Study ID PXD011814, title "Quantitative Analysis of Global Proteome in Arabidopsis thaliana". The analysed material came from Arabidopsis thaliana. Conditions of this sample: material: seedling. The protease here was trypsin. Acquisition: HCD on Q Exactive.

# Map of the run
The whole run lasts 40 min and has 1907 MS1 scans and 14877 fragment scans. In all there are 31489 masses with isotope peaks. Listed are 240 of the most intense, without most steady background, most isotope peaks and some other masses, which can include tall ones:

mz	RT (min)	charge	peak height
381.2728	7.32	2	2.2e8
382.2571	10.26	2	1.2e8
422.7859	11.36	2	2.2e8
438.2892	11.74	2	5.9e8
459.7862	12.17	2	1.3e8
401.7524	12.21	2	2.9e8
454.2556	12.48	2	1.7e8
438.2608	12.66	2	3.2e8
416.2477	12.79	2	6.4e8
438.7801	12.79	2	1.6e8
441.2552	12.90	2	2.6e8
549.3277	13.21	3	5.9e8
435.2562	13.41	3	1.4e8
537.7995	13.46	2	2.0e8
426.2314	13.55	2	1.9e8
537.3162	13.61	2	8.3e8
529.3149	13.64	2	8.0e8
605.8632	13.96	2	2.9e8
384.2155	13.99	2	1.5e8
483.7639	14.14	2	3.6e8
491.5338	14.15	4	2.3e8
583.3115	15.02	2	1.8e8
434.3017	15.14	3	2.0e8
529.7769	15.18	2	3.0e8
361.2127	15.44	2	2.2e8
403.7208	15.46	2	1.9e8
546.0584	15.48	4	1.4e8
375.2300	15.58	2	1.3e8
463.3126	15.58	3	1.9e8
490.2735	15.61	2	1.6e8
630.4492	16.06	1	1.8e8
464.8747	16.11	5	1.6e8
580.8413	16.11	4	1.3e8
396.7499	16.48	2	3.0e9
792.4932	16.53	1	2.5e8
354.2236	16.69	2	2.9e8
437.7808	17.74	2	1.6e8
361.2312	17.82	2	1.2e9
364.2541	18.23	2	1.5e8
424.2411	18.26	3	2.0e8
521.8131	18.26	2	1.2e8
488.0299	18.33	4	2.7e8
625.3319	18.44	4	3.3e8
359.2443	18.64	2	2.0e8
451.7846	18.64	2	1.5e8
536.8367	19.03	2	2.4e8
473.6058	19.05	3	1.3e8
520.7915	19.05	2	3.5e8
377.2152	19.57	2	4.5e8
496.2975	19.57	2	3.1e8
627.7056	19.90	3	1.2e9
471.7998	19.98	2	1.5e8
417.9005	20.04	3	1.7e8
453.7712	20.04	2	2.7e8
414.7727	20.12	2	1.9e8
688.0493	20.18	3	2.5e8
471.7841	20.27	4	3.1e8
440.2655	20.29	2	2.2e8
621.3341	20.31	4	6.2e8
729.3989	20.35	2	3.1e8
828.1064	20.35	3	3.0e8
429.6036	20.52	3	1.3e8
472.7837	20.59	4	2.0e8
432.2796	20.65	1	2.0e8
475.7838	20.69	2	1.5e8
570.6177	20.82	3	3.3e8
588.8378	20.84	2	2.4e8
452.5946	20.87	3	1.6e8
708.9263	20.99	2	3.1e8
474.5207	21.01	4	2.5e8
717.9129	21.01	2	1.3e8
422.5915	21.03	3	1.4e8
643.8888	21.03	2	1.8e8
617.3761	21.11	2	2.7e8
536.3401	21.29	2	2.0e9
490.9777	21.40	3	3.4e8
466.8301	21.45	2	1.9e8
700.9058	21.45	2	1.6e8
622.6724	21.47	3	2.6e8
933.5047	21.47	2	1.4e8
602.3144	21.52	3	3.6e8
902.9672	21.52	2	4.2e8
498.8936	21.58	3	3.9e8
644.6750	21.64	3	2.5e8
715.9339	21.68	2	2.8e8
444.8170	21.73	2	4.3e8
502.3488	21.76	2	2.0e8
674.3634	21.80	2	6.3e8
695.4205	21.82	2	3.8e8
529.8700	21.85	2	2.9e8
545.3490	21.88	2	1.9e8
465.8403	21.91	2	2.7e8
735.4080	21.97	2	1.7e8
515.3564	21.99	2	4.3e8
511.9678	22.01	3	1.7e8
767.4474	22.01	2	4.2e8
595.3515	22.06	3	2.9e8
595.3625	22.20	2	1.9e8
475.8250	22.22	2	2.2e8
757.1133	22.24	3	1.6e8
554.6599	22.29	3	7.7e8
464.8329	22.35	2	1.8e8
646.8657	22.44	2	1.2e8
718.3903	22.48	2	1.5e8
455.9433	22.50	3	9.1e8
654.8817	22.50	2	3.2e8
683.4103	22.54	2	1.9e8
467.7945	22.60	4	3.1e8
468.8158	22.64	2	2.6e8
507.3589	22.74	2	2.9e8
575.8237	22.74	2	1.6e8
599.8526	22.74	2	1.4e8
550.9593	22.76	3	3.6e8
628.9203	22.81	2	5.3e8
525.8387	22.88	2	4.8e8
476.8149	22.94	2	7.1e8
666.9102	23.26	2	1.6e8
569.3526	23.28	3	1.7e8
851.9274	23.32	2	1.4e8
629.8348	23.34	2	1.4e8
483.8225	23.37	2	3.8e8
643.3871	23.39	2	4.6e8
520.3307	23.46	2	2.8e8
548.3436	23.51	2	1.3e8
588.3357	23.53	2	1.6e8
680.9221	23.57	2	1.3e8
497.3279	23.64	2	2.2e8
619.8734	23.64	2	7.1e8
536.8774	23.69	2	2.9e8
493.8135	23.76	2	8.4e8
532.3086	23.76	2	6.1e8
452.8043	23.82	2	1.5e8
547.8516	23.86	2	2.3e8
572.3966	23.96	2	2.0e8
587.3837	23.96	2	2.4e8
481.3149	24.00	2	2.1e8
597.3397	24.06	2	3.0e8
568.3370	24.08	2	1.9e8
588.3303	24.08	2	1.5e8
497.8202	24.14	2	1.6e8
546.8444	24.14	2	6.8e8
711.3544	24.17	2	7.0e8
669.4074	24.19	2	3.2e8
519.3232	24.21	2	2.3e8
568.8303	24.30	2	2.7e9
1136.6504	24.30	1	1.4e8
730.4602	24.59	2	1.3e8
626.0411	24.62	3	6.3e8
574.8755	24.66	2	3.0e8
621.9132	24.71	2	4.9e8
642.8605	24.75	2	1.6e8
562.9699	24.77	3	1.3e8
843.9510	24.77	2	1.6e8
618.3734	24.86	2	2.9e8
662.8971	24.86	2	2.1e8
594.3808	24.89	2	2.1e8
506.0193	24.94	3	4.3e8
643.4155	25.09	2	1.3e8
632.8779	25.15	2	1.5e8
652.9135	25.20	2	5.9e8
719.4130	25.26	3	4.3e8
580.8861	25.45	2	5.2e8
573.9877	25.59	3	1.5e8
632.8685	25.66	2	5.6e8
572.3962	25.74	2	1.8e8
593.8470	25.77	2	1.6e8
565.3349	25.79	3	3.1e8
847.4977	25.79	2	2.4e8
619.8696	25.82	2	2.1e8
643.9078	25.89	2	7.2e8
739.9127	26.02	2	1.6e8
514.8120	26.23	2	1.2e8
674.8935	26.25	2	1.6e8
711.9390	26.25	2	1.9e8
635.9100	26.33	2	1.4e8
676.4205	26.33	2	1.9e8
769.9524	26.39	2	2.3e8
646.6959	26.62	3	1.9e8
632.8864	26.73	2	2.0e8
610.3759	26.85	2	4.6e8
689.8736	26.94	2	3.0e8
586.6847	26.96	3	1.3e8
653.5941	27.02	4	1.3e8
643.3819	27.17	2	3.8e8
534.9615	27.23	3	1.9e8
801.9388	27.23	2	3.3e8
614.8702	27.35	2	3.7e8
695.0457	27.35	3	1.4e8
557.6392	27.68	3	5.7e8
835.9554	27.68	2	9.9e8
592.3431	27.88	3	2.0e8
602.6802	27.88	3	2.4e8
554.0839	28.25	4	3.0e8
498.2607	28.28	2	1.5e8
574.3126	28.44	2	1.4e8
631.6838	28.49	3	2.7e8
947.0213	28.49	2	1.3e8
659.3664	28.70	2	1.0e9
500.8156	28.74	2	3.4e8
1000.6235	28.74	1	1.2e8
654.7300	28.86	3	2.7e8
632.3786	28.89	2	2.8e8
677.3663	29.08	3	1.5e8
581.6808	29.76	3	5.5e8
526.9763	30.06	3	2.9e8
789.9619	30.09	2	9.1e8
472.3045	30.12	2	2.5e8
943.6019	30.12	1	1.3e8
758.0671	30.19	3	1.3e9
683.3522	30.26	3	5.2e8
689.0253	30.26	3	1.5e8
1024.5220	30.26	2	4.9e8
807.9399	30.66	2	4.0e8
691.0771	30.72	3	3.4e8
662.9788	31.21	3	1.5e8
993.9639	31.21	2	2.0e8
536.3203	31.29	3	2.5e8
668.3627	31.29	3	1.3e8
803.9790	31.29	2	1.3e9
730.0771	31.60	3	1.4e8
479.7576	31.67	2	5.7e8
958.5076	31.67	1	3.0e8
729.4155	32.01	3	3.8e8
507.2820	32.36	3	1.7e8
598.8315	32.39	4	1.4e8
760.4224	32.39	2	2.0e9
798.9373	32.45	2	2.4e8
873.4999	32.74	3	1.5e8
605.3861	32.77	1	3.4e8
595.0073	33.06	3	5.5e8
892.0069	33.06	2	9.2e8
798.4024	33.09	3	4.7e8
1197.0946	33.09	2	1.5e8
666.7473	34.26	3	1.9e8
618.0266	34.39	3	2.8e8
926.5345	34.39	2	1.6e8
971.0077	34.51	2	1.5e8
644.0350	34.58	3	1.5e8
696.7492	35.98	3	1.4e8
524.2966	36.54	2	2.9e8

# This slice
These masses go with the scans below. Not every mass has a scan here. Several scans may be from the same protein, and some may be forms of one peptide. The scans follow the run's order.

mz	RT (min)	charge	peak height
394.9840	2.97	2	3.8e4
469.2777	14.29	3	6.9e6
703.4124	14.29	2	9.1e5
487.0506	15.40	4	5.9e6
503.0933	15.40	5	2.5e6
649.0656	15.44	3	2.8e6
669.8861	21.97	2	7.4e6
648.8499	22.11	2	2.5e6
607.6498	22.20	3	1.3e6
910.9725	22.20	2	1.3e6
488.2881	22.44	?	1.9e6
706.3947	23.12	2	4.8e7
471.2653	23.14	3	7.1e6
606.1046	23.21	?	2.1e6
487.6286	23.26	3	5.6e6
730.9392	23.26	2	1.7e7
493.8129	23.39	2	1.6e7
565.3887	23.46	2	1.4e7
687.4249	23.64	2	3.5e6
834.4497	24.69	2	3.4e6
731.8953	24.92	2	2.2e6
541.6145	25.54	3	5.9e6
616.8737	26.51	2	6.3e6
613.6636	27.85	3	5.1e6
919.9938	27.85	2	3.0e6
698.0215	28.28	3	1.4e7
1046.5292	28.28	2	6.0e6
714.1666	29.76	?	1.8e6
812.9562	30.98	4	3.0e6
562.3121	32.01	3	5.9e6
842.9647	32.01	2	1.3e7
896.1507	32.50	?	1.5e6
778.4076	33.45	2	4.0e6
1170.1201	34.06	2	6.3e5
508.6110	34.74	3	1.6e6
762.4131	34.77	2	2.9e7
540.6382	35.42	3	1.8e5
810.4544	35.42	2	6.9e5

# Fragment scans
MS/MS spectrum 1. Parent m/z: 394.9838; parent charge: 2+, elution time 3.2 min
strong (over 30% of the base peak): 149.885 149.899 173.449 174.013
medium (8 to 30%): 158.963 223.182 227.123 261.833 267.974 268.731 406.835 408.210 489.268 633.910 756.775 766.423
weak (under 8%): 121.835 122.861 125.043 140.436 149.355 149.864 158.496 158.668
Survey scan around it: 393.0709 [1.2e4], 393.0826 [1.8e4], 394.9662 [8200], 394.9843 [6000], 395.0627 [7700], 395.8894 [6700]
Best candidate: no confident match

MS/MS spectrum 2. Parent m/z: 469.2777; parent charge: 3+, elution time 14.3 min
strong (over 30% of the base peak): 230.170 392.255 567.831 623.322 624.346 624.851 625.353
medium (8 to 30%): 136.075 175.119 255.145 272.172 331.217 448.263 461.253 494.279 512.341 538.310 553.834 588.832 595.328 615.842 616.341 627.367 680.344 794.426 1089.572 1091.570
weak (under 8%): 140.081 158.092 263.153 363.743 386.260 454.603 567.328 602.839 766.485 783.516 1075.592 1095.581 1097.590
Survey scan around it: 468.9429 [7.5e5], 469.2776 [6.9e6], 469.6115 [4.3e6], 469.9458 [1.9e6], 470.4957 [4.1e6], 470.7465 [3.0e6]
Best candidate: (+229.16)-TYEGPK(+229.16)PR (high, 99%)
Source protein: Protein COFACTOR ASSEMBLY OF COMPLEX C SUBUNIT B CCB4, chloroplastic (CCB4, Q6NQK9)
Peak labels:
ion	m/z
Imm-Y	136.075
y1-17	158.092
y1	175.119
intact tag	230.170
y2-17	255.145
y2	272.172
b1	331.217
y4^2+	363.743
y5^2+	392.255
y6-17^2+	448.263
b2	494.279
internal-GPK(+229.16)	512.341
y7^2+	538.310
b6^2+	567.831
a3	595.328
b3	623.322
b4	680.344

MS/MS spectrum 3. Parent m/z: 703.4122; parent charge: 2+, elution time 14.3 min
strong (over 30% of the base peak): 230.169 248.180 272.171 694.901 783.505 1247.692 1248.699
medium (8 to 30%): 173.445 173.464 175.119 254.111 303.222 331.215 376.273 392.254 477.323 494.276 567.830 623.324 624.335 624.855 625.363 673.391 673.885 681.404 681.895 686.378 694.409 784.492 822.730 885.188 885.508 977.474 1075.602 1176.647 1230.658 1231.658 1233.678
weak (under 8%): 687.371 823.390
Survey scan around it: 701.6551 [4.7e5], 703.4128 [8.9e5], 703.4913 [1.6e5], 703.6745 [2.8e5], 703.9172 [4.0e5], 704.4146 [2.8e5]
The same neutral mass as scan 2, at another charge and at about the same time. Shared peaks include that scan's b1, b2, b3, b6^2+, y1, y2 and y5^2+.
Best candidate: (+229.16)-TYEGPK(+229.16)PR (high, 98%)
Source protein: Protein COFACTOR ASSEMBLY OF COMPLEX C SUBUNIT B CCB4, chloroplastic (CCB4, Q6NQK9)
Peak labels:
ion	m/z
y1	175.119
intact tag	230.169
y2	272.171
a1	303.222
b1	331.215
y5^2+	392.254
b2	494.276
b6^2+	567.830
b3	623.324
p-18^2+	694.409
p-17^2+	694.901
y5	783.505
y7	1075.602

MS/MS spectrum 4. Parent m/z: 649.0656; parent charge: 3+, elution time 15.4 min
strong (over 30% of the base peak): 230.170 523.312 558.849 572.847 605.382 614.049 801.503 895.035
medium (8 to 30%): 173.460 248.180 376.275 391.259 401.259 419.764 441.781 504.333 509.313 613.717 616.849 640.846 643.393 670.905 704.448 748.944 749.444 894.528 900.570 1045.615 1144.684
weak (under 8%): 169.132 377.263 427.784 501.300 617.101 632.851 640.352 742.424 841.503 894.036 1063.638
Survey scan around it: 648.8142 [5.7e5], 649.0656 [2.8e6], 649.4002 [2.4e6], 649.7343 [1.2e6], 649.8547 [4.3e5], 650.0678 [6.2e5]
Best candidate: (+229.16)-GK(+229.16)HTYVPVTQK(+229.16) (high, 99%)
Source protein: Aspartic proteinase A1 (APA1, O65390)
Peak labels:
ion	m/z
intact tag	230.170
y1	376.275
b3^2+	391.259
y5^2+	401.259
b4^2+	441.781
y2	504.333
b5^2+	523.312
b6^2+	572.847
y3	605.382
p-17^3+	643.393
b8^2+	670.905
y4	704.448
y5	801.503
y6	900.570
b5	1045.615
y7	1063.638
b6	1144.684

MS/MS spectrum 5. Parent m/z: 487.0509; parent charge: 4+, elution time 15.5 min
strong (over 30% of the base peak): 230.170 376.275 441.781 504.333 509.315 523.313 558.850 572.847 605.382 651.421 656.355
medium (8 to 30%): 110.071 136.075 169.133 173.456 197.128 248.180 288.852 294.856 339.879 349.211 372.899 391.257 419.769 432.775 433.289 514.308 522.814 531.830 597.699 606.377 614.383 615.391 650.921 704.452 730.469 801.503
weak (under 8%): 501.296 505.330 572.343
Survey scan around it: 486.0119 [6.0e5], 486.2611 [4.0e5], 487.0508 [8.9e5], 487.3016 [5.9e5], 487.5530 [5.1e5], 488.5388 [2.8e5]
Same neutral mass as scan 4, at another charge and at about the same time. Shared peaks include that scan's b4^2+, b5^2+, b6^2+, y1, y2, y3, y4 and y5.
Best candidate: (+229.16)-GK(+229.16)HTYVPVTQK(+229.16) (high, 99%)
Source protein: Aspartic proteinase A1 (APA1, O65390)
Peak labels:
ion	m/z
Imm-H	110.071
Imm-Y	136.075
internal-VP-28	169.133
internal-VP	197.128
intact tag	230.170
b4^3+	294.856
b5^3+	349.211
y1	376.275
b3^2+	391.257
b4-18^2+	432.775
b4^2+	441.781
y2	504.333
b5-18^2+	514.308
b5^2+	523.313
b6^2+	572.847
y3	605.382
y4	704.452
y5	801.503

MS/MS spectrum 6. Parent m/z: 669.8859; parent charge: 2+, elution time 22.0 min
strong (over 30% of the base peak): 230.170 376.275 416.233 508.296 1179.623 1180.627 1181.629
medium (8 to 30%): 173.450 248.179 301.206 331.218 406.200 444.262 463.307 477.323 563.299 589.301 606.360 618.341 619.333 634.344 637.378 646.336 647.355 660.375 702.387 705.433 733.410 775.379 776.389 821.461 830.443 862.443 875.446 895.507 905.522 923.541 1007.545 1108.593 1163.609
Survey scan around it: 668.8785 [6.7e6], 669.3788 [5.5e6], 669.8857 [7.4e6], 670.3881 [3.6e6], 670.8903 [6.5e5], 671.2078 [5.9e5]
Best candidate: (+229.16)-ADFAVETK(+229.16) (high, 99%)
Source protein: Sucrase/ferredoxin-like family protein (At3g27570, F4IWK4)
Peak labels:
ion	m/z
intact tag	230.170
b1	301.206
y1	376.275
b2	416.233
y2	477.323
b3	563.299
y3	606.360
b4	634.344
y4	705.433
b5	733.410
b6	862.443
y6-18	905.522
y6	923.541

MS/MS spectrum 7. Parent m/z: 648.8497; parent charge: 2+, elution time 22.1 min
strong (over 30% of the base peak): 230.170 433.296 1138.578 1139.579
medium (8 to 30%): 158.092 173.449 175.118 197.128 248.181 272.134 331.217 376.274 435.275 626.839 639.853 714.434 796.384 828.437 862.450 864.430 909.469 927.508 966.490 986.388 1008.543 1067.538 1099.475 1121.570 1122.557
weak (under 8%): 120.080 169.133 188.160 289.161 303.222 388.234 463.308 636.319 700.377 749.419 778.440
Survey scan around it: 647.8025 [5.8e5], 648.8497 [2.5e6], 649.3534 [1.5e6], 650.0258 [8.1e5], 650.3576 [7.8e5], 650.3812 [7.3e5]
Best candidate: (+229.16)-TGC(+57.02)TFLVGGR (high, 99%)
Source protein: Cytidyltransferase-like domain-containing protein (At2g01220, A0A178VYM8)
Peak labels:
ion	m/z
Imm-F	120.080
y1-17	158.092
y1	175.118
intact tag	230.170
y3-17	272.134
y3	289.161
a1	303.222
b1	331.217
b2	388.234
b5	796.384
b6	909.469
y9	966.490
b7	1008.543

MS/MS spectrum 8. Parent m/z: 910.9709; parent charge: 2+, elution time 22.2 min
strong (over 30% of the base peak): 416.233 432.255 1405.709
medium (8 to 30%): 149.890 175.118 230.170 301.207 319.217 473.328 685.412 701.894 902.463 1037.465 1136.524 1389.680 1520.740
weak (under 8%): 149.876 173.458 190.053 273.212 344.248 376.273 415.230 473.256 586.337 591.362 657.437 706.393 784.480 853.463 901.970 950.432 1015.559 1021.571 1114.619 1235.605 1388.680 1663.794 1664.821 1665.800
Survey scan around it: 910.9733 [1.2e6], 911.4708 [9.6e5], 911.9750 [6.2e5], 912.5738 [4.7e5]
Best candidate: (+229.16)-AN(+0.98)GLVVSGSVC(+57.02)DASVR (high, 99%)
Source protein: Tropinone reductase homolog At5g06060 (At5g06060, Q9LHT0)
Peak labels:
ion	m/z
y1	175.118
intact tag	230.170
a1	273.212
b1	301.207
y4-17	415.230
b2	416.233
y4	432.255
b3	473.256
b4	586.337
b5	685.412
b6	784.480
p-18^2+	901.970
p-17^2+	902.463
y9	950.432
b9	1015.559
y10	1037.465
b10	1114.619
y11	1136.524
y12	1235.605
y14-17	1388.680
b12	1389.680
y14	1405.709
y15	1520.740

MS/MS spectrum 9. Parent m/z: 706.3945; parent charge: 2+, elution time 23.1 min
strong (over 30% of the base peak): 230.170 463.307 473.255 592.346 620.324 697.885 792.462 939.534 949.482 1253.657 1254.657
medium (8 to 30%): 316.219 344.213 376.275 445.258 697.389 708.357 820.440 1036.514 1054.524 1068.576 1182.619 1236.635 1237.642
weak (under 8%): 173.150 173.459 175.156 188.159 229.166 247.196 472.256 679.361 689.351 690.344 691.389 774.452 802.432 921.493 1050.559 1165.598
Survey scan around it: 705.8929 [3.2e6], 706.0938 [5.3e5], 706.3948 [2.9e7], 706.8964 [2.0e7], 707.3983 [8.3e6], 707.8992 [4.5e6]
Best candidate: (+229.16)-NEFSLESK(+229.16) (medium, 70%); else (+229.16)-NEFSIESK(+229.16) (very low, 30%)
The sequence fits with Ile and with Leu.
Source protein: Ras-related protein RABA1d (RABA1D, Q9SN35) (or a close relative)
Peak labels for the first candidate:
ion	m/z
intact tag	230.170
a1	316.219
b1	344.213
y1	376.275
a2	445.258
y2	463.307
b2	473.255
y3	592.346
b3	620.324
b4-18	689.351
p-18^2+	697.389
p-17^2+	697.885
y5-18	774.452
y5	792.462
b5-18	802.432
b5	820.440
y6	939.534
b6	949.482
b7	1036.514
y7-18	1050.559
y7	1068.576

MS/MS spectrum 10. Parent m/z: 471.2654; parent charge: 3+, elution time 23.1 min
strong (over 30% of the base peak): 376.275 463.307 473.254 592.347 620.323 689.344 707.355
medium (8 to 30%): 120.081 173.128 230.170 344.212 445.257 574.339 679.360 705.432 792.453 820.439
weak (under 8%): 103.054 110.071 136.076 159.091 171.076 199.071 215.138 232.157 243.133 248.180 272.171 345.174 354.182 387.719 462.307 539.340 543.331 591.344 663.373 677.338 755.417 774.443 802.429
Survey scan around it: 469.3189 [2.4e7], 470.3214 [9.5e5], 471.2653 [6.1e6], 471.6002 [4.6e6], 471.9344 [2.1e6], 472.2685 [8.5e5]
Best candidate: (+229.16)-NEFSLESK(+229.16) (medium, 70%); else (+229.16)-NEFSIESK(+229.16) (very low, 30%)
The sequence fits with Ile and with Leu.
Source protein: Ras-related protein RABA1d (RABA1D, Q9SN35) (or a close relative)
Peak labels for the first candidate:
ion	m/z
Imm-F	120.081
internal-LE-28	215.138
intact tag	230.170
y2^2+	232.157
internal-LE	243.133
b1	344.212
y1	376.275
a2	445.257
y2	463.307
b2	473.254
y3-18	574.339
y3	592.347
b3	620.323
a4	679.360
b4-18	689.344
y4	705.432
b4	707.355
b5-18	802.429
b5	820.439

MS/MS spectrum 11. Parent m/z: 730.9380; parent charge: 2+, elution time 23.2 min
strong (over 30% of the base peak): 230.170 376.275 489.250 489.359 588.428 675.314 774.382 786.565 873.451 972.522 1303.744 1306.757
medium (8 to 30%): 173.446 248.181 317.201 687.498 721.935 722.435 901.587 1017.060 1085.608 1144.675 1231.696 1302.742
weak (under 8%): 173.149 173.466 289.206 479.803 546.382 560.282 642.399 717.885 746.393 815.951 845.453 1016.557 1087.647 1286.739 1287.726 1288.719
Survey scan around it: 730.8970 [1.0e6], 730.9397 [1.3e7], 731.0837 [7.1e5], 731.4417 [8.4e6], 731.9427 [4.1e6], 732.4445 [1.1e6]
Best candidate: (+229.16)-SGDADVVVLK(+229.16) (high, 99%)
Source protein: Aspartic proteinase A1 (APA1, O65390)
Peak labels:
ion	m/z
intact tag	230.170
a1	289.206
b1	317.201
y1	376.275
b3	489.250
y2	489.359
b4	560.282
y3	588.428
b5	675.314
y4	687.498
p-18^2+	721.935
p-18^2+ 13C	722.435
b6	774.382
y5	786.565
a7	845.453
b7	873.451
y6	901.587
b8	972.522
b9	1085.608
y8	1087.647
y9	1144.675

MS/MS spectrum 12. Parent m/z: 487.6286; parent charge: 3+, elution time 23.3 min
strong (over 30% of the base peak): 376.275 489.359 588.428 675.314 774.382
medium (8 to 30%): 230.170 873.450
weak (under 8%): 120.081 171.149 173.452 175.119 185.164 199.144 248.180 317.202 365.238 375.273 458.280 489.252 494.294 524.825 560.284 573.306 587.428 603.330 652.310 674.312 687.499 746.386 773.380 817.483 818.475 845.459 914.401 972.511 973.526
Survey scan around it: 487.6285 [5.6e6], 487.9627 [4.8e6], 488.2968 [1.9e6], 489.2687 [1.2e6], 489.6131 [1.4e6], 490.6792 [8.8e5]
The same neutral mass as scan 11, in a different charge state and at about the same time. Recurring here: scan 11's b5, b6, b7, b8, y1, y2, y3 and y4.
Best candidate: (+229.16)-SGDADVVVLK(+229.16) (high, 99%)
Source protein: Aspartic proteinase A1 (APA1, O65390)
Peak labels:
ion	m/z
internal-VV-28	171.149
internal-VV	199.144
intact tag	230.170
b1	317.202
y1	376.275
b3	489.252
y2	489.359
b4	560.284
y3	588.428
b5	675.314
y4	687.499
a6	746.386
b6	774.382
a7	845.459
b7	873.450
b8	972.511

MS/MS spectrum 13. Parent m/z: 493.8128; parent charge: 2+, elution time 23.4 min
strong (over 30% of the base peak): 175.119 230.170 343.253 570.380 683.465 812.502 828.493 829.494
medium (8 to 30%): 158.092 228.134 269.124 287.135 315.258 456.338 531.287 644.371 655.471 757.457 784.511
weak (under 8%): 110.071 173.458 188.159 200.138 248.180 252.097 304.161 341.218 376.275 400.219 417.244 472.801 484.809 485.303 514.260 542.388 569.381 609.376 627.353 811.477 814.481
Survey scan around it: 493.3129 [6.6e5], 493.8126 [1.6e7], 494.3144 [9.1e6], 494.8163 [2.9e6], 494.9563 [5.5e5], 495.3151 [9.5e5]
Best candidate: (+229.16)-ILGGLER (very low, 30%); else (+229.16)-IGLGLER (very low, 5%); else (+229.16)-IGIGLER (very low, 5%); else none of these (low, 60%)
Peak labels for the first candidate:
ion	m/z
y1-17	158.092
y1	175.119
internal-LGG	228.134
intact tag	230.170
y2-17	287.135
y2	304.161
a1	315.258
internal-LGGL	341.218
b1	343.253
y3-17	400.219
y3	417.244
b2	456.338
p-18^2+	484.809
p-17^2+	485.303
y5-17	514.260
y5	531.287
a4	542.388
b4	570.380
y6	644.371
a5	655.471
b5	683.465
a6	784.511
b6	812.502

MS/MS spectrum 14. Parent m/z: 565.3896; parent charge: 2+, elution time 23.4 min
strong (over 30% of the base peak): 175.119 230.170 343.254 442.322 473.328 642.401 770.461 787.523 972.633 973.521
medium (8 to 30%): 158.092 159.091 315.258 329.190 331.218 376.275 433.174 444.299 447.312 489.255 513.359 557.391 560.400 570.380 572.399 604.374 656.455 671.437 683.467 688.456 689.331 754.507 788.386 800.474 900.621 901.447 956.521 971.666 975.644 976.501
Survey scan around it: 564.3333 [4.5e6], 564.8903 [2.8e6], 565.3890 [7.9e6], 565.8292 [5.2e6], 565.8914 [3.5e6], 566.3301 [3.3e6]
Best candidate: (+229.16)-IVAGIAK(+229.16) (high, 98%)
Source protein: Probable indole-3-pyruvate monooxygenase YUCCA7 (YUC7, O49312)
Peak labels:
ion	m/z
intact tag	230.170
a1	315.258
b1	343.254
y1	376.275
b2	442.322
y2	447.312
b3	513.359
y3	560.400
b4	570.380
b5	683.467
y5	688.456
b6	754.507
y6	787.523

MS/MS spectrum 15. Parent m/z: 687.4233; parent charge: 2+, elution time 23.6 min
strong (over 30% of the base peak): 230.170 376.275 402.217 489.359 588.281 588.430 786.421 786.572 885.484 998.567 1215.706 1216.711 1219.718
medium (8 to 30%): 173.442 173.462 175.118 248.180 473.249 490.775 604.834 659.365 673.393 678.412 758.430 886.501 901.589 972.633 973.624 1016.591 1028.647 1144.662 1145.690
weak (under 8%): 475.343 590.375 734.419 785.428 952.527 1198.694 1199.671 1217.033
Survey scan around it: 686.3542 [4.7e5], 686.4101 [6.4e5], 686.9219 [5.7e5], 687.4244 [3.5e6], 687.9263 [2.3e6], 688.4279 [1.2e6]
Compared with scan 11, this peptide measures about 87.03 Da lighter. Recurring here: scan 11's y1, y2, y3, y5 and y6. Shifted by that mass: scan 11's b3 to 402.217 (b2 here), b4 to 473.249 (b3 here), b5 to 588.281 (b4 here), b7 to 786.421 (b6 here), b8 to 885.484 (b7 here).
Best candidate: (+229.16)-GDADVVVLK(+229.16) (high, 99%)
Source protein: Aspartic proteinase A1 (APA1, O65390)
Peak labels:
ion	m/z
intact tag	230.170
y1	376.275
b2	402.217
b3	473.249
y2	489.359
b4	588.281
y3	588.430
p-18^2+	678.412
b6	786.421
y5	786.572
b7	885.484
y6	901.589
y7	972.633
b8	998.567

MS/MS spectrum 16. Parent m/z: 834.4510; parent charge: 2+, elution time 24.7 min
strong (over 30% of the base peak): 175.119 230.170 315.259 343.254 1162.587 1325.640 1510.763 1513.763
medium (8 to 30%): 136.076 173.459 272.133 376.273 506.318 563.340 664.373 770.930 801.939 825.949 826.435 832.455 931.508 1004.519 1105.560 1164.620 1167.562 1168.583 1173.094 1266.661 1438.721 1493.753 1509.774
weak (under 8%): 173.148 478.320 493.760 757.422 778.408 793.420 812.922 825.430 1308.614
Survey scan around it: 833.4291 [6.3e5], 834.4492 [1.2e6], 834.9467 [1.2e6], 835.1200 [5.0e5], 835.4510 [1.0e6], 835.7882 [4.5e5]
Best candidate: (+229.16)-LYGPNTEYVINR (high, 99%)
Source protein: Probable ethanolamine kinase (EMB1187, O81024)
Peak labels:
ion	m/z
Imm-Y	136.076
y1	175.119
intact tag	230.170
y2-17	272.133
a1	315.259
b1	343.254
a2	478.320
b2	506.318
b3	563.340
y5	664.373
y6	793.420
p-18^2+	825.430
p-17^2+	825.949
b7	1004.519
y9	1105.560
y10	1162.587
b9	1266.661
y11-17	1308.614
y11	1325.640

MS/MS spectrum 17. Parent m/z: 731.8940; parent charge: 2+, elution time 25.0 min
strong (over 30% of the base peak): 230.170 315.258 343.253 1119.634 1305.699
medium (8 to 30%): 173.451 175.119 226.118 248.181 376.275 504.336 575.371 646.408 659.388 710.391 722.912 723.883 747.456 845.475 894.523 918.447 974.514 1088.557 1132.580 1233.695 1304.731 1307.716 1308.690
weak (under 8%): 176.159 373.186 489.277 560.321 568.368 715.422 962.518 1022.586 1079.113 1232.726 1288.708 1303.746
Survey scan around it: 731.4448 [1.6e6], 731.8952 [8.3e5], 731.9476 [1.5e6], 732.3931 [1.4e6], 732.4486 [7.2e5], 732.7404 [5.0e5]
Best candidate: (+229.16)-TTLNWENVTR (fairly high, 90%)
Source protein: BTB/POZ domain-containing protein At5g41330 (At5g41330, Q9FN67)
Peak labels:
ion	m/z
y1	175.119
intact tag	230.170
y4	489.277
b4	659.388
b5	845.475
y7	918.447
b6	974.514
b7	1088.557
y9	1132.580
Further peaks fit a co-eluting peptide: (+229.16)-LPQFTAAQK(+229.16) [z=2] - y1 376.275, y2 504.336, b3 568.368, y3 575.371, y4 646.408, y5 747.456, y6 894.523, y7 1022.586, y8 1119.634

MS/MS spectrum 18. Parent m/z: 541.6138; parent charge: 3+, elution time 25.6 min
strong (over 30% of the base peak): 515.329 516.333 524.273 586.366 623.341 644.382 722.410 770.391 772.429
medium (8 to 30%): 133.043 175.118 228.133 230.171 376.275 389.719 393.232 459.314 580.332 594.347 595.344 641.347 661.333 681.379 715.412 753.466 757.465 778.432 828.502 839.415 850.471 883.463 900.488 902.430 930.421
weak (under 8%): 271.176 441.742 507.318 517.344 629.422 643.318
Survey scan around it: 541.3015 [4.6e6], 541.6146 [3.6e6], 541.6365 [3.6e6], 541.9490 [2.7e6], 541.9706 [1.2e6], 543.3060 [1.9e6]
Best candidate: (+229.16)-FYTEC(+57.02)LGM(+15.99)K(+229.16) (low, 50%); else none of these (low, 50%)
Source protein: Probable lactoylglutathione lyase, chloroplastic (At1g67280, Q8W593), if the peptide is right
Peak labels:
ion	m/z
Imm-C(cam)	133.043
intact tag	230.171
y1	376.275
y2-64	459.314
y3-64	516.333
y3	580.332
b3-18	623.341
y4-64	629.422
b3	641.347
b4	770.391
a5	902.430
b5	930.421
Further peaks fit a co-eluting peptide: (+229.16)-YMVVQGEAGAVIR [z=3] - y1 175.118, y5 515.329, b2 524.273, y6 586.366, y7 715.412, b4 722.410, y8 772.429, b5 850.471, y9 900.488

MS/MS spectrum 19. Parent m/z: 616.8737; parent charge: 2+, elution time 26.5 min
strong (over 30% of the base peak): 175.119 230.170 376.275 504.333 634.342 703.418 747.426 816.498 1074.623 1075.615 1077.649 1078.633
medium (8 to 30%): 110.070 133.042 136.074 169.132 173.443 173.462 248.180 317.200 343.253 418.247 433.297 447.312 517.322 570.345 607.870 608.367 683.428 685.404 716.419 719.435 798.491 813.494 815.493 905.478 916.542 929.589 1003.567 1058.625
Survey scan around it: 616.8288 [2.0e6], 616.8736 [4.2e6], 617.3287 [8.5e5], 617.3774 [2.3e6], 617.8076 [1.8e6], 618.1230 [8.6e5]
Best candidate: (+229.16)-STVVSLIER (high, 99%)
Source protein: ABC transporter B family member 4 (ABCB4, O80725) (or a close relative)
Peak labels:
ion	m/z
y1	175.119
intact tag	230.170
b1	317.200
b2	418.247
b3	517.322
p-18^2+	607.870
p-17^2+	608.367
b5-18	685.404
b5	703.418
y6	716.419
b6-18	798.491
y7	815.493
b6	816.498
y8	916.542
b7	929.589
b8	1058.625

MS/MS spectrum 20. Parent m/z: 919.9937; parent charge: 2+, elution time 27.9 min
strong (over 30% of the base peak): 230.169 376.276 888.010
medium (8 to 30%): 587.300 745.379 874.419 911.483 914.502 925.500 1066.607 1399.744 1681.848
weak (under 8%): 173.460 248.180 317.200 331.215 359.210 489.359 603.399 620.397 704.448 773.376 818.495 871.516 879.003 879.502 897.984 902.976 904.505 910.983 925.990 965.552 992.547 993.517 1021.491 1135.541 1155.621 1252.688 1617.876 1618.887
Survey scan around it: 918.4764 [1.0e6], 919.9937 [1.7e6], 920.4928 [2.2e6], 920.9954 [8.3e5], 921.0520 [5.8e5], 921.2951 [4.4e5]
Best candidate: (+229.16)-ENNWTFNTNLK(+229.16) (high, 99%)
Source protein: Outer envelope pore protein 21A, chloroplastic (OEP21A, Q6ID99)
Peak labels:
ion	m/z
intact tag	230.169
a1	331.215
b1	359.210
y1	376.276
y2	489.359
b3	587.300
y3	603.399
y4	704.448
a4	745.379
b4	773.376
y5	818.495
b5	874.419
p-18^2+	910.983
p-17^2+	911.483
y6	965.552
b6	1021.491
y7	1066.607
b7	1135.541
y8	1252.688

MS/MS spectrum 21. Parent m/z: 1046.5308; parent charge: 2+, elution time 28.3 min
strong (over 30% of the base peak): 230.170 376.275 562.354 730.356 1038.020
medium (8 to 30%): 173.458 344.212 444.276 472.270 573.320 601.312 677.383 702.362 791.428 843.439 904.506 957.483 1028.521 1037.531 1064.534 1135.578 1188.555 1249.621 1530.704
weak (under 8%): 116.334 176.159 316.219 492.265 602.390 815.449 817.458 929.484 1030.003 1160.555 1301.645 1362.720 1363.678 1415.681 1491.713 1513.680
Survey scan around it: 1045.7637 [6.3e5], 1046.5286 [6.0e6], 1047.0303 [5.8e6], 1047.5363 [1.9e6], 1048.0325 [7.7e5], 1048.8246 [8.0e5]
Best candidate: (+229.16)-NQEELNAC(+57.02)LNDWK(+229.16) (high, 99%)
Source protein: Tropinone reductase homolog At5g06060 (At5g06060, Q9LHT0)
Peak labels:
ion	m/z
intact tag	230.170
a1	316.219
b1	344.212
y1	376.275
a2	444.276
b2	472.270
y2	562.354
a3	573.320
b3	601.312
y3	677.383
a4	702.362
b4	730.356
y4	791.428
a5	815.449
b5	843.439
y5	904.506
a6	929.484
b6	957.483
b7	1028.521
p-18^2+	1037.531
p-17^2+	1038.020
y6	1064.534
y7	1135.578
a8	1160.555
b8	1188.555
y8	1249.621
b9	1301.645
y9	1362.720
b10	1415.681
b11-17	1513.680
b11	1530.704

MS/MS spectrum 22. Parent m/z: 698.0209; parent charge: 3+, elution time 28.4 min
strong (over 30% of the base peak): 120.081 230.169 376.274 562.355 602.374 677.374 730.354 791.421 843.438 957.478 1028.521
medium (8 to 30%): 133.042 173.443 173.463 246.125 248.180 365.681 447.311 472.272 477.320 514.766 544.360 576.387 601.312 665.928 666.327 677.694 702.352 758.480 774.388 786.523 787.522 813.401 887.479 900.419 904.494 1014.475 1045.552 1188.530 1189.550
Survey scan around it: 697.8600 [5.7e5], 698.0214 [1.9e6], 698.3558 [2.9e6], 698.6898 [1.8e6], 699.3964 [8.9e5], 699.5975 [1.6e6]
The same neutral mass as scan 21, at another charge and at about the same time. Recurring here: scan 21's b6, b7, b8, y1, y2, y3, y4 and y5.
Best candidate: (+229.16)-NQEELNAC(+57.02)LNDWK(+229.16) (high, 99%)
Source protein: Tropinone reductase homolog At5g06060 (At5g06060, Q9LHT0)
Peak labels:
ion	m/z
Imm-C(cam)	133.042
intact tag	230.169
y1	376.274
b2	472.272
y2	562.355
b3	601.312
y3	677.374
b4	730.354
y4-17	774.388
y4	791.421
b5	843.438
y5-17	887.479
y5	904.494
b6	957.478
b7	1028.521
b8	1188.530

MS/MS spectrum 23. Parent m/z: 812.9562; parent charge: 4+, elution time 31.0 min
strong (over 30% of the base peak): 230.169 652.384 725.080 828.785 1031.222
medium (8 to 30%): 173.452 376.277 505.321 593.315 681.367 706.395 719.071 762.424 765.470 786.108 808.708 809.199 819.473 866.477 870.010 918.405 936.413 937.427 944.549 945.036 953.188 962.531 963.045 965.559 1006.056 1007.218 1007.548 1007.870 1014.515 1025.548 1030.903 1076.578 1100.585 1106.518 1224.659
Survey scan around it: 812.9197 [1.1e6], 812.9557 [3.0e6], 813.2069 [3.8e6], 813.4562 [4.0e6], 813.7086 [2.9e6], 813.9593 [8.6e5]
Best candidate: (+229.16)-YAELLGAEERPLK(+229.16)PEEAELFEK(+229.16) (high, 99%)
Source protein: Serine protease SPPA, chloroplastic (SPPA, Q9C9C0)
Peak labels:
ion	m/z
intact tag	230.169
y1	376.277
y2	505.321
b3	593.315
y3	652.384
b10^2+	681.367
b4	706.395
b15^3+	719.071
y14^3+	725.080
y4	765.470
p-17^4+	808.708
b5	819.473
b18^3+	828.785
b19^3+	866.477
y12^2+	944.549
y6	965.559
b8	1076.578

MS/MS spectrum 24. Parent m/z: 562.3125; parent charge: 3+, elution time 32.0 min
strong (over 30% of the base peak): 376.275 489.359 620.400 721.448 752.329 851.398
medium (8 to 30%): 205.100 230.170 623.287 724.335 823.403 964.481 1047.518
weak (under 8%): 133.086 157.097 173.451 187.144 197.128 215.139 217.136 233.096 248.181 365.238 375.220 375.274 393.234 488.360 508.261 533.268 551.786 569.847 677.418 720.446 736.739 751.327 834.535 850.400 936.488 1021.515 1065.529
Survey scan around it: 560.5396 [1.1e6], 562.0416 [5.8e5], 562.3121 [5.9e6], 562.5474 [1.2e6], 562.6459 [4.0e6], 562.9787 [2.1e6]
Best candidate: (+229.16)-YDDEVITMLK(+229.16) (high, 99%)
Source protein: Serine protease SPPA, chloroplastic (SPPA, Q9C9C0)
Peak labels:
ion	m/z
internal-IT-28	187.144
internal-IT-18	197.128
internal-TM-28	205.100
internal-IT	215.139
intact tag	230.170
internal-TM	233.096
a1	365.238
y1	376.275
b1	393.234
y2	489.359
b2	508.261
y3	620.400
b3	623.287
y4	721.448
a4	724.335
b4	752.329
a5	823.403
y5	834.535
b5	851.398
a6	936.488
b6	964.481
b7-18	1047.518
b7	1065.529

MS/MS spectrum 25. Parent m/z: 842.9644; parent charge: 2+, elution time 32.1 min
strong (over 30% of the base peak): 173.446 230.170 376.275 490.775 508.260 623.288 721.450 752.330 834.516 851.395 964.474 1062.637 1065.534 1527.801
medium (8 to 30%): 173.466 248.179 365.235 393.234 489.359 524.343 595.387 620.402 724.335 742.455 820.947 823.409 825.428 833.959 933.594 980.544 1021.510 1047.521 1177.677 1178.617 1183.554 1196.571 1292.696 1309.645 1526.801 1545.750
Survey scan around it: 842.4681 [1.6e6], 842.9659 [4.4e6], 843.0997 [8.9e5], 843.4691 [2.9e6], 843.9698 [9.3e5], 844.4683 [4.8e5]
The same neutral mass as scan 24, at another charge and at about the same time. Shared peaks include that scan's b5, b6, b7, y1, y2, y3, y4 and y5.
Best candidate: (+229.16)-YDDEVITMLK(+229.16) (high, 99%)
Source protein: Serine protease SPPA, chloroplastic (SPPA, Q9C9C0)
Peak labels:
ion	m/z
intact tag	230.170
a1	365.235
y1	376.275
b1	393.234
y2	489.359
b2	508.260
y3	620.402
b3	623.288
y4	721.450
a4	724.335
b4	752.330
p-18^2+	833.959
y5	834.516
b5	851.395
y6	933.594
b6	964.474
b7-18	1047.521
y7	1062.637
b7	1065.534
y8	1177.677
b8	1196.571
y9	1292.696
b9	1309.645

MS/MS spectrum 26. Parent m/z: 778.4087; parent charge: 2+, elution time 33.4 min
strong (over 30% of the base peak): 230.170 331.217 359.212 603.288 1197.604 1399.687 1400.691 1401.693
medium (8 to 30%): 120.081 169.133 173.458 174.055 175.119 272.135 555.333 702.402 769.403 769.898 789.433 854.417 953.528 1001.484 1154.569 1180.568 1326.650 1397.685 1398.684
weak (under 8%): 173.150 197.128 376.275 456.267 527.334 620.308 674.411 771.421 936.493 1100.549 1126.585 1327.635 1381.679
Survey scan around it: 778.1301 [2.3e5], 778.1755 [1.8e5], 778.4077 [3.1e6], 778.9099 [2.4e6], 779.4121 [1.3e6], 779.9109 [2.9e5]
Best candidate: (+229.16)-EPVFSFW(+31.99)LNR (fairly high, 90%)
Source protein: Aspartic proteinase A1 (APA1, O65390)
Peak labels:
ion	m/z
Imm-F	120.081
internal-PV-28	169.133
y1	175.119
internal-PV	197.128
intact tag	230.170
y2-17	272.135
a1	331.217
b1	359.212
b2	456.267
a3	527.334
b3	555.333
y4-17	603.288
y4	620.308
b4	702.402
p-18^2+	769.403
p-17^2+	769.898
b5-18	771.421
b5	789.433
y6	854.417
b6	936.493
y7	1001.484
y8	1100.549
b7	1154.569
y9-17	1180.568
y9	1197.604

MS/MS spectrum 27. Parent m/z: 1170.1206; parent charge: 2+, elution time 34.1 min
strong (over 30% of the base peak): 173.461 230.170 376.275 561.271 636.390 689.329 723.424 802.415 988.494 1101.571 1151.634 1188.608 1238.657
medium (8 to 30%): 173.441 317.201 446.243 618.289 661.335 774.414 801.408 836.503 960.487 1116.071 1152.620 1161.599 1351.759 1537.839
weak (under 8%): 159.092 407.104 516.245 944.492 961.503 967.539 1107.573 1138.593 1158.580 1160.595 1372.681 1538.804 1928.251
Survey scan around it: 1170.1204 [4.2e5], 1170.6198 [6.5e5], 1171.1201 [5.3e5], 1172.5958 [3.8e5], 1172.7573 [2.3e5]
Best candidate: (+229.16)-SEDGAIWLSPSMLSPYK(+229.16) (high, 99%)
Source protein: Tyrosine--tRNA ligase, chloroplastic/mitochondrial (EMB2768, Q9M876)
Peak labels:
ion	m/z
Imm-W	159.092
intact tag	230.170
b1	317.201
y1	376.275
b2	446.243
internal-PSMLS	516.245
b3	561.271
b4	618.289
y3	636.390
a5	661.335
b5	689.329
y4	723.424
a6	774.414
b6	802.415
y5	836.503
y6	967.539
b7	988.494
b8	1101.571
y8	1151.634
p-17^2+	1161.599
b9	1188.608
y9	1238.657
y10	1351.759
b11	1372.681
y11	1537.839

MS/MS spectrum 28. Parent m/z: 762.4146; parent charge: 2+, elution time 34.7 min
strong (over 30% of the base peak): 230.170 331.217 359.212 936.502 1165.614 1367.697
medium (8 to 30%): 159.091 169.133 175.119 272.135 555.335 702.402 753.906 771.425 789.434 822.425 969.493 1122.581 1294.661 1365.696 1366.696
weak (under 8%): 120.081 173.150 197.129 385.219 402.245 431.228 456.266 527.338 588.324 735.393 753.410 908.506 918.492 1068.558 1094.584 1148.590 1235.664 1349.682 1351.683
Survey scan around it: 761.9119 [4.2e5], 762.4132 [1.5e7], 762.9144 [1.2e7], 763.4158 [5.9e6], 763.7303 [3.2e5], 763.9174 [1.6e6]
Compared with scan 26, this peptide measures about 31.99 Da lighter. Recurring here: that scan's b1, b2, b3, b4, b5, b6 and y1. Shifted by that mass: scan 26's b7 to 1122.581, y4 to 588.324, y6 to 822.425, y7 to 969.493, y8 to 1068.558.
Best candidate: (+229.16)-EPVFSFWLNR (high, 99%)
Source protein: Aspartic proteinase A1 (APA1, O65390)
Peak labels:
ion	m/z
Imm-F	120.081
Imm-W	159.091
internal-PV-28	169.133
y1	175.119
internal-PV	197.129
intact tag	230.170
y2-17	272.135
a1	331.217
b1	359.212
y3-17	385.219
y3	402.245
internal-PVFS	431.228
b2	456.266
a3	527.338
b3	555.335
y4	588.324
b4	702.402
y5	735.393
p-18^2+	753.410
p-17^2+	753.906
b5-18	771.425
b5	789.434
y6	822.425
a6	908.506
b6-18	918.492
b6	936.502
y7	969.493
y8	1068.558
a7	1094.584
b7	1122.581
y9-17	1148.590
y9	1165.614
b8	1235.664

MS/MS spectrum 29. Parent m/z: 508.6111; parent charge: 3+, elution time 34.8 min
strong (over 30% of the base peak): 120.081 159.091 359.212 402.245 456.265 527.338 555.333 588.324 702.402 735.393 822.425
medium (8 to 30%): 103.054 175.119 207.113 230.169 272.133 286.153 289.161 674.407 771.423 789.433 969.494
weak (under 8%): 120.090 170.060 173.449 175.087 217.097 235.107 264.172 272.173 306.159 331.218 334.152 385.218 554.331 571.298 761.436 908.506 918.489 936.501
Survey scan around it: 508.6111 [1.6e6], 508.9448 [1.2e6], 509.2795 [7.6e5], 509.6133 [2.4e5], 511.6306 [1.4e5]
Same neutral mass as scan 28, in a different charge state and at about the same time. Shared peaks include that scan's b5, b6, y1, y3, y4, y5, y6 and y7.
Best candidate: (+229.16)-EPVFSFWLNR (high, 99%)
Source protein: Aspartic proteinase A1 (APA1, O65390)
Peak labels:
ion	m/z
Imm-F	120.081
Imm-W	159.091
y1	175.119
internal-FS-28	207.113
internal-FS-18	217.097
intact tag	230.169
internal-FS	235.107
y2-17	272.133
y4-17^2+	286.153
y2	289.161
internal-FW-28	306.159
a1	331.218
internal-FW	334.152
b1	359.212
y3-17	385.218
y3	402.245
b2	456.265
a3	527.338
b3	555.333
y4-17	571.298
y4	588.324
a4	674.407
b4	702.402
y5	735.393
a5	761.436
b5-18	771.423
b5	789.433
y6	822.425
a6	908.506
b6-18	918.489
b6	936.501
y7	969.494

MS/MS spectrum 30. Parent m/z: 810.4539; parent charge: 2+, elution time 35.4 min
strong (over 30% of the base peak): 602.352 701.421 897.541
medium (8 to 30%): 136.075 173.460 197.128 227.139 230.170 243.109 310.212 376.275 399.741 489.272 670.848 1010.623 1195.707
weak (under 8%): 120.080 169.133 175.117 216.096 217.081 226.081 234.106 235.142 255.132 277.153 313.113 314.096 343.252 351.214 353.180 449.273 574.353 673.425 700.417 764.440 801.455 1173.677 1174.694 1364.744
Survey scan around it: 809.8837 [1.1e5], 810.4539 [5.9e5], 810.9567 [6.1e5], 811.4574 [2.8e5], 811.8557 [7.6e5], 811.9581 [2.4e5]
Best candidate: (+229.16)-MAGLVPVLYVNQS (high, 99%)
Source protein: SH3 domain-containing protein (TASH3, F4IL68)
Peak labels:
ion	m/z
Imm-Y	136.075
internal-VP-28	169.133
internal-VP	197.128
y2-18	216.096
y2-17	217.081
intact tag	230.170
y2	234.106
internal-NQ	243.109
internal-LY	277.153
internal-LVP	310.212
b3	489.272
a4	574.353
b4	602.352
a5	673.425
b5	701.421
p-18^2+	801.455
b7	897.541
b8	1010.623
b9	1173.677

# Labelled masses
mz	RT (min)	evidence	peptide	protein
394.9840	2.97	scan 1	unassigned	-
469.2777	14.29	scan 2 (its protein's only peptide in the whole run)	(+229.16)-TYEGPK(+229.16)PR	CCB4 (rests on one peptide)
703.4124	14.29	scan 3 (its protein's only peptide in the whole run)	(+229.16)-TYEGPK(+229.16)PR	CCB4 (rests on one peptide)
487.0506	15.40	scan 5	(+229.16)-GK(+229.16)HTYVPVTQK(+229.16)	APA1
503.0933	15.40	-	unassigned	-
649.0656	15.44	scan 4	(+229.16)-GK(+229.16)HTYVPVTQK(+229.16)	APA1
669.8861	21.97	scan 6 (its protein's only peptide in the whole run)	(+229.16)-ADFAVETK(+229.16)	Sucrase/ferredoxin-like family protein (F4IWK4) (rests on one peptide)
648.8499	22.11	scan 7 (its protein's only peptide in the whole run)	(+229.16)-TGC(+57.02)TFLVGGR	Cytidyltransferase-like domain-containing protein (A0A178VYM8) (rests on one peptide)
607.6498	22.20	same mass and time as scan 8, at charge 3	(+229.16)-AN(+0.98)GLVVSGSVC(+57.02)DASVR	At5g06060
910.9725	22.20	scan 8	(+229.16)-AN(+0.98)GLVVSGSVC(+57.02)DASVR	At5g06060
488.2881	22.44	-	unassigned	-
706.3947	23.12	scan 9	(+229.16)-NEFSLESK(+229.16) (I or L uncertain)	RABA1D (or a close relative)
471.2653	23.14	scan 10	(+229.16)-NEFSLESK(+229.16) (I or L uncertain)	RABA1D (or a close relative)
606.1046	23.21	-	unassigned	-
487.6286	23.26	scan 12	(+229.16)-SGDADVVVLK(+229.16)	APA1
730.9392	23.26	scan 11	(+229.16)-SGDADVVVLK(+229.16)	APA1
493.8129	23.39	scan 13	(+229.16)-ILGGLER (only a guess)	-
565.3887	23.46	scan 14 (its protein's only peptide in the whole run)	(+229.16)-IVAGIAK(+229.16)	YUC7 (rests on one peptide)
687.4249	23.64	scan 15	(+229.16)-GDADVVVLK(+229.16)	APA1
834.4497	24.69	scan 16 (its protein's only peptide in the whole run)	(+229.16)-LYGPNTEYVINR	EMB1187 (rests on one peptide)
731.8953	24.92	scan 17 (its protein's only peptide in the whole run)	(+229.16)-TTLNWENVTR	At5g41330 (rests on one peptide)
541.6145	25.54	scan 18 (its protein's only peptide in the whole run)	(+229.16)-FYTEC(+57.02)LGM(+15.99)K(+229.16) (uncertain)	At1g67280, if the peptide is right (rests on one peptide)
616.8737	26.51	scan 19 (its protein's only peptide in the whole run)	(+229.16)-STVVSLIER	ABCB4 (or a close relative) (rests on one peptide)
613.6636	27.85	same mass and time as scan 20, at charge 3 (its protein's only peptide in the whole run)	(+229.16)-ENNWTFNTNLK(+229.16)	OEP21A (rests on one peptide)
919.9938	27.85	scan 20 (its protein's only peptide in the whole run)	(+229.16)-ENNWTFNTNLK(+229.16)	OEP21A (rests on one peptide)
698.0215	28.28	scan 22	(+229.16)-NQEELNAC(+57.02)LNDWK(+229.16)	At5g06060
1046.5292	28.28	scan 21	(+229.16)-NQEELNAC(+57.02)LNDWK(+229.16)	At5g06060
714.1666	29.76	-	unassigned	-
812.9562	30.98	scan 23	(+229.16)-YAELLGAEERPLK(+229.16)PEEAELFEK(+229.16)	SPPA
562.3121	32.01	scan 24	(+229.16)-YDDEVITMLK(+229.16)	SPPA
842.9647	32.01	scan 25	(+229.16)-YDDEVITMLK(+229.16)	SPPA
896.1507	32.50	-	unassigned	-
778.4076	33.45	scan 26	(+229.16)-EPVFSFW(+31.99)LNR	APA1
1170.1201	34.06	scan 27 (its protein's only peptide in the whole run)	(+229.16)-SEDGAIWLSPSMLSPYK(+229.16)	EMB2768 (rests on one peptide)
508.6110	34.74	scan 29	(+229.16)-EPVFSFWLNR	APA1
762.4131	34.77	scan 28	(+229.16)-EPVFSFWLNR	APA1
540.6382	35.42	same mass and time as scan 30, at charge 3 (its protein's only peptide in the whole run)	(+229.16)-MAGLVPVLYVNQS	TASH3 (rests on one peptide)
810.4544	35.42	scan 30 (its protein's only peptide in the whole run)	(+229.16)-MAGLVPVLYVNQS	TASH3 (rests on one peptide)

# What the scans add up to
- Scans 4, 5, 11, 12, 15, 26, 28 and 29: 4 peptides of Aspartic proteinase A1 (APA1, O65390). These scans cover residues 66-75, 217-226 and 248-258 of its 506 residues.
- Scans 8, 21 and 22: 2 peptides of Tropinone reductase homolog At5g06060 (At5g06060, Q9LHT0). These scans cover residues 44-72 of its 264 residues.
- Scans 23, 24 and 25: 2 peptides of Serine protease SPPA, chloroplastic (SPPA, Q9C9C0). These scans cover residues 331-340 and 511-532 of its 677 residues.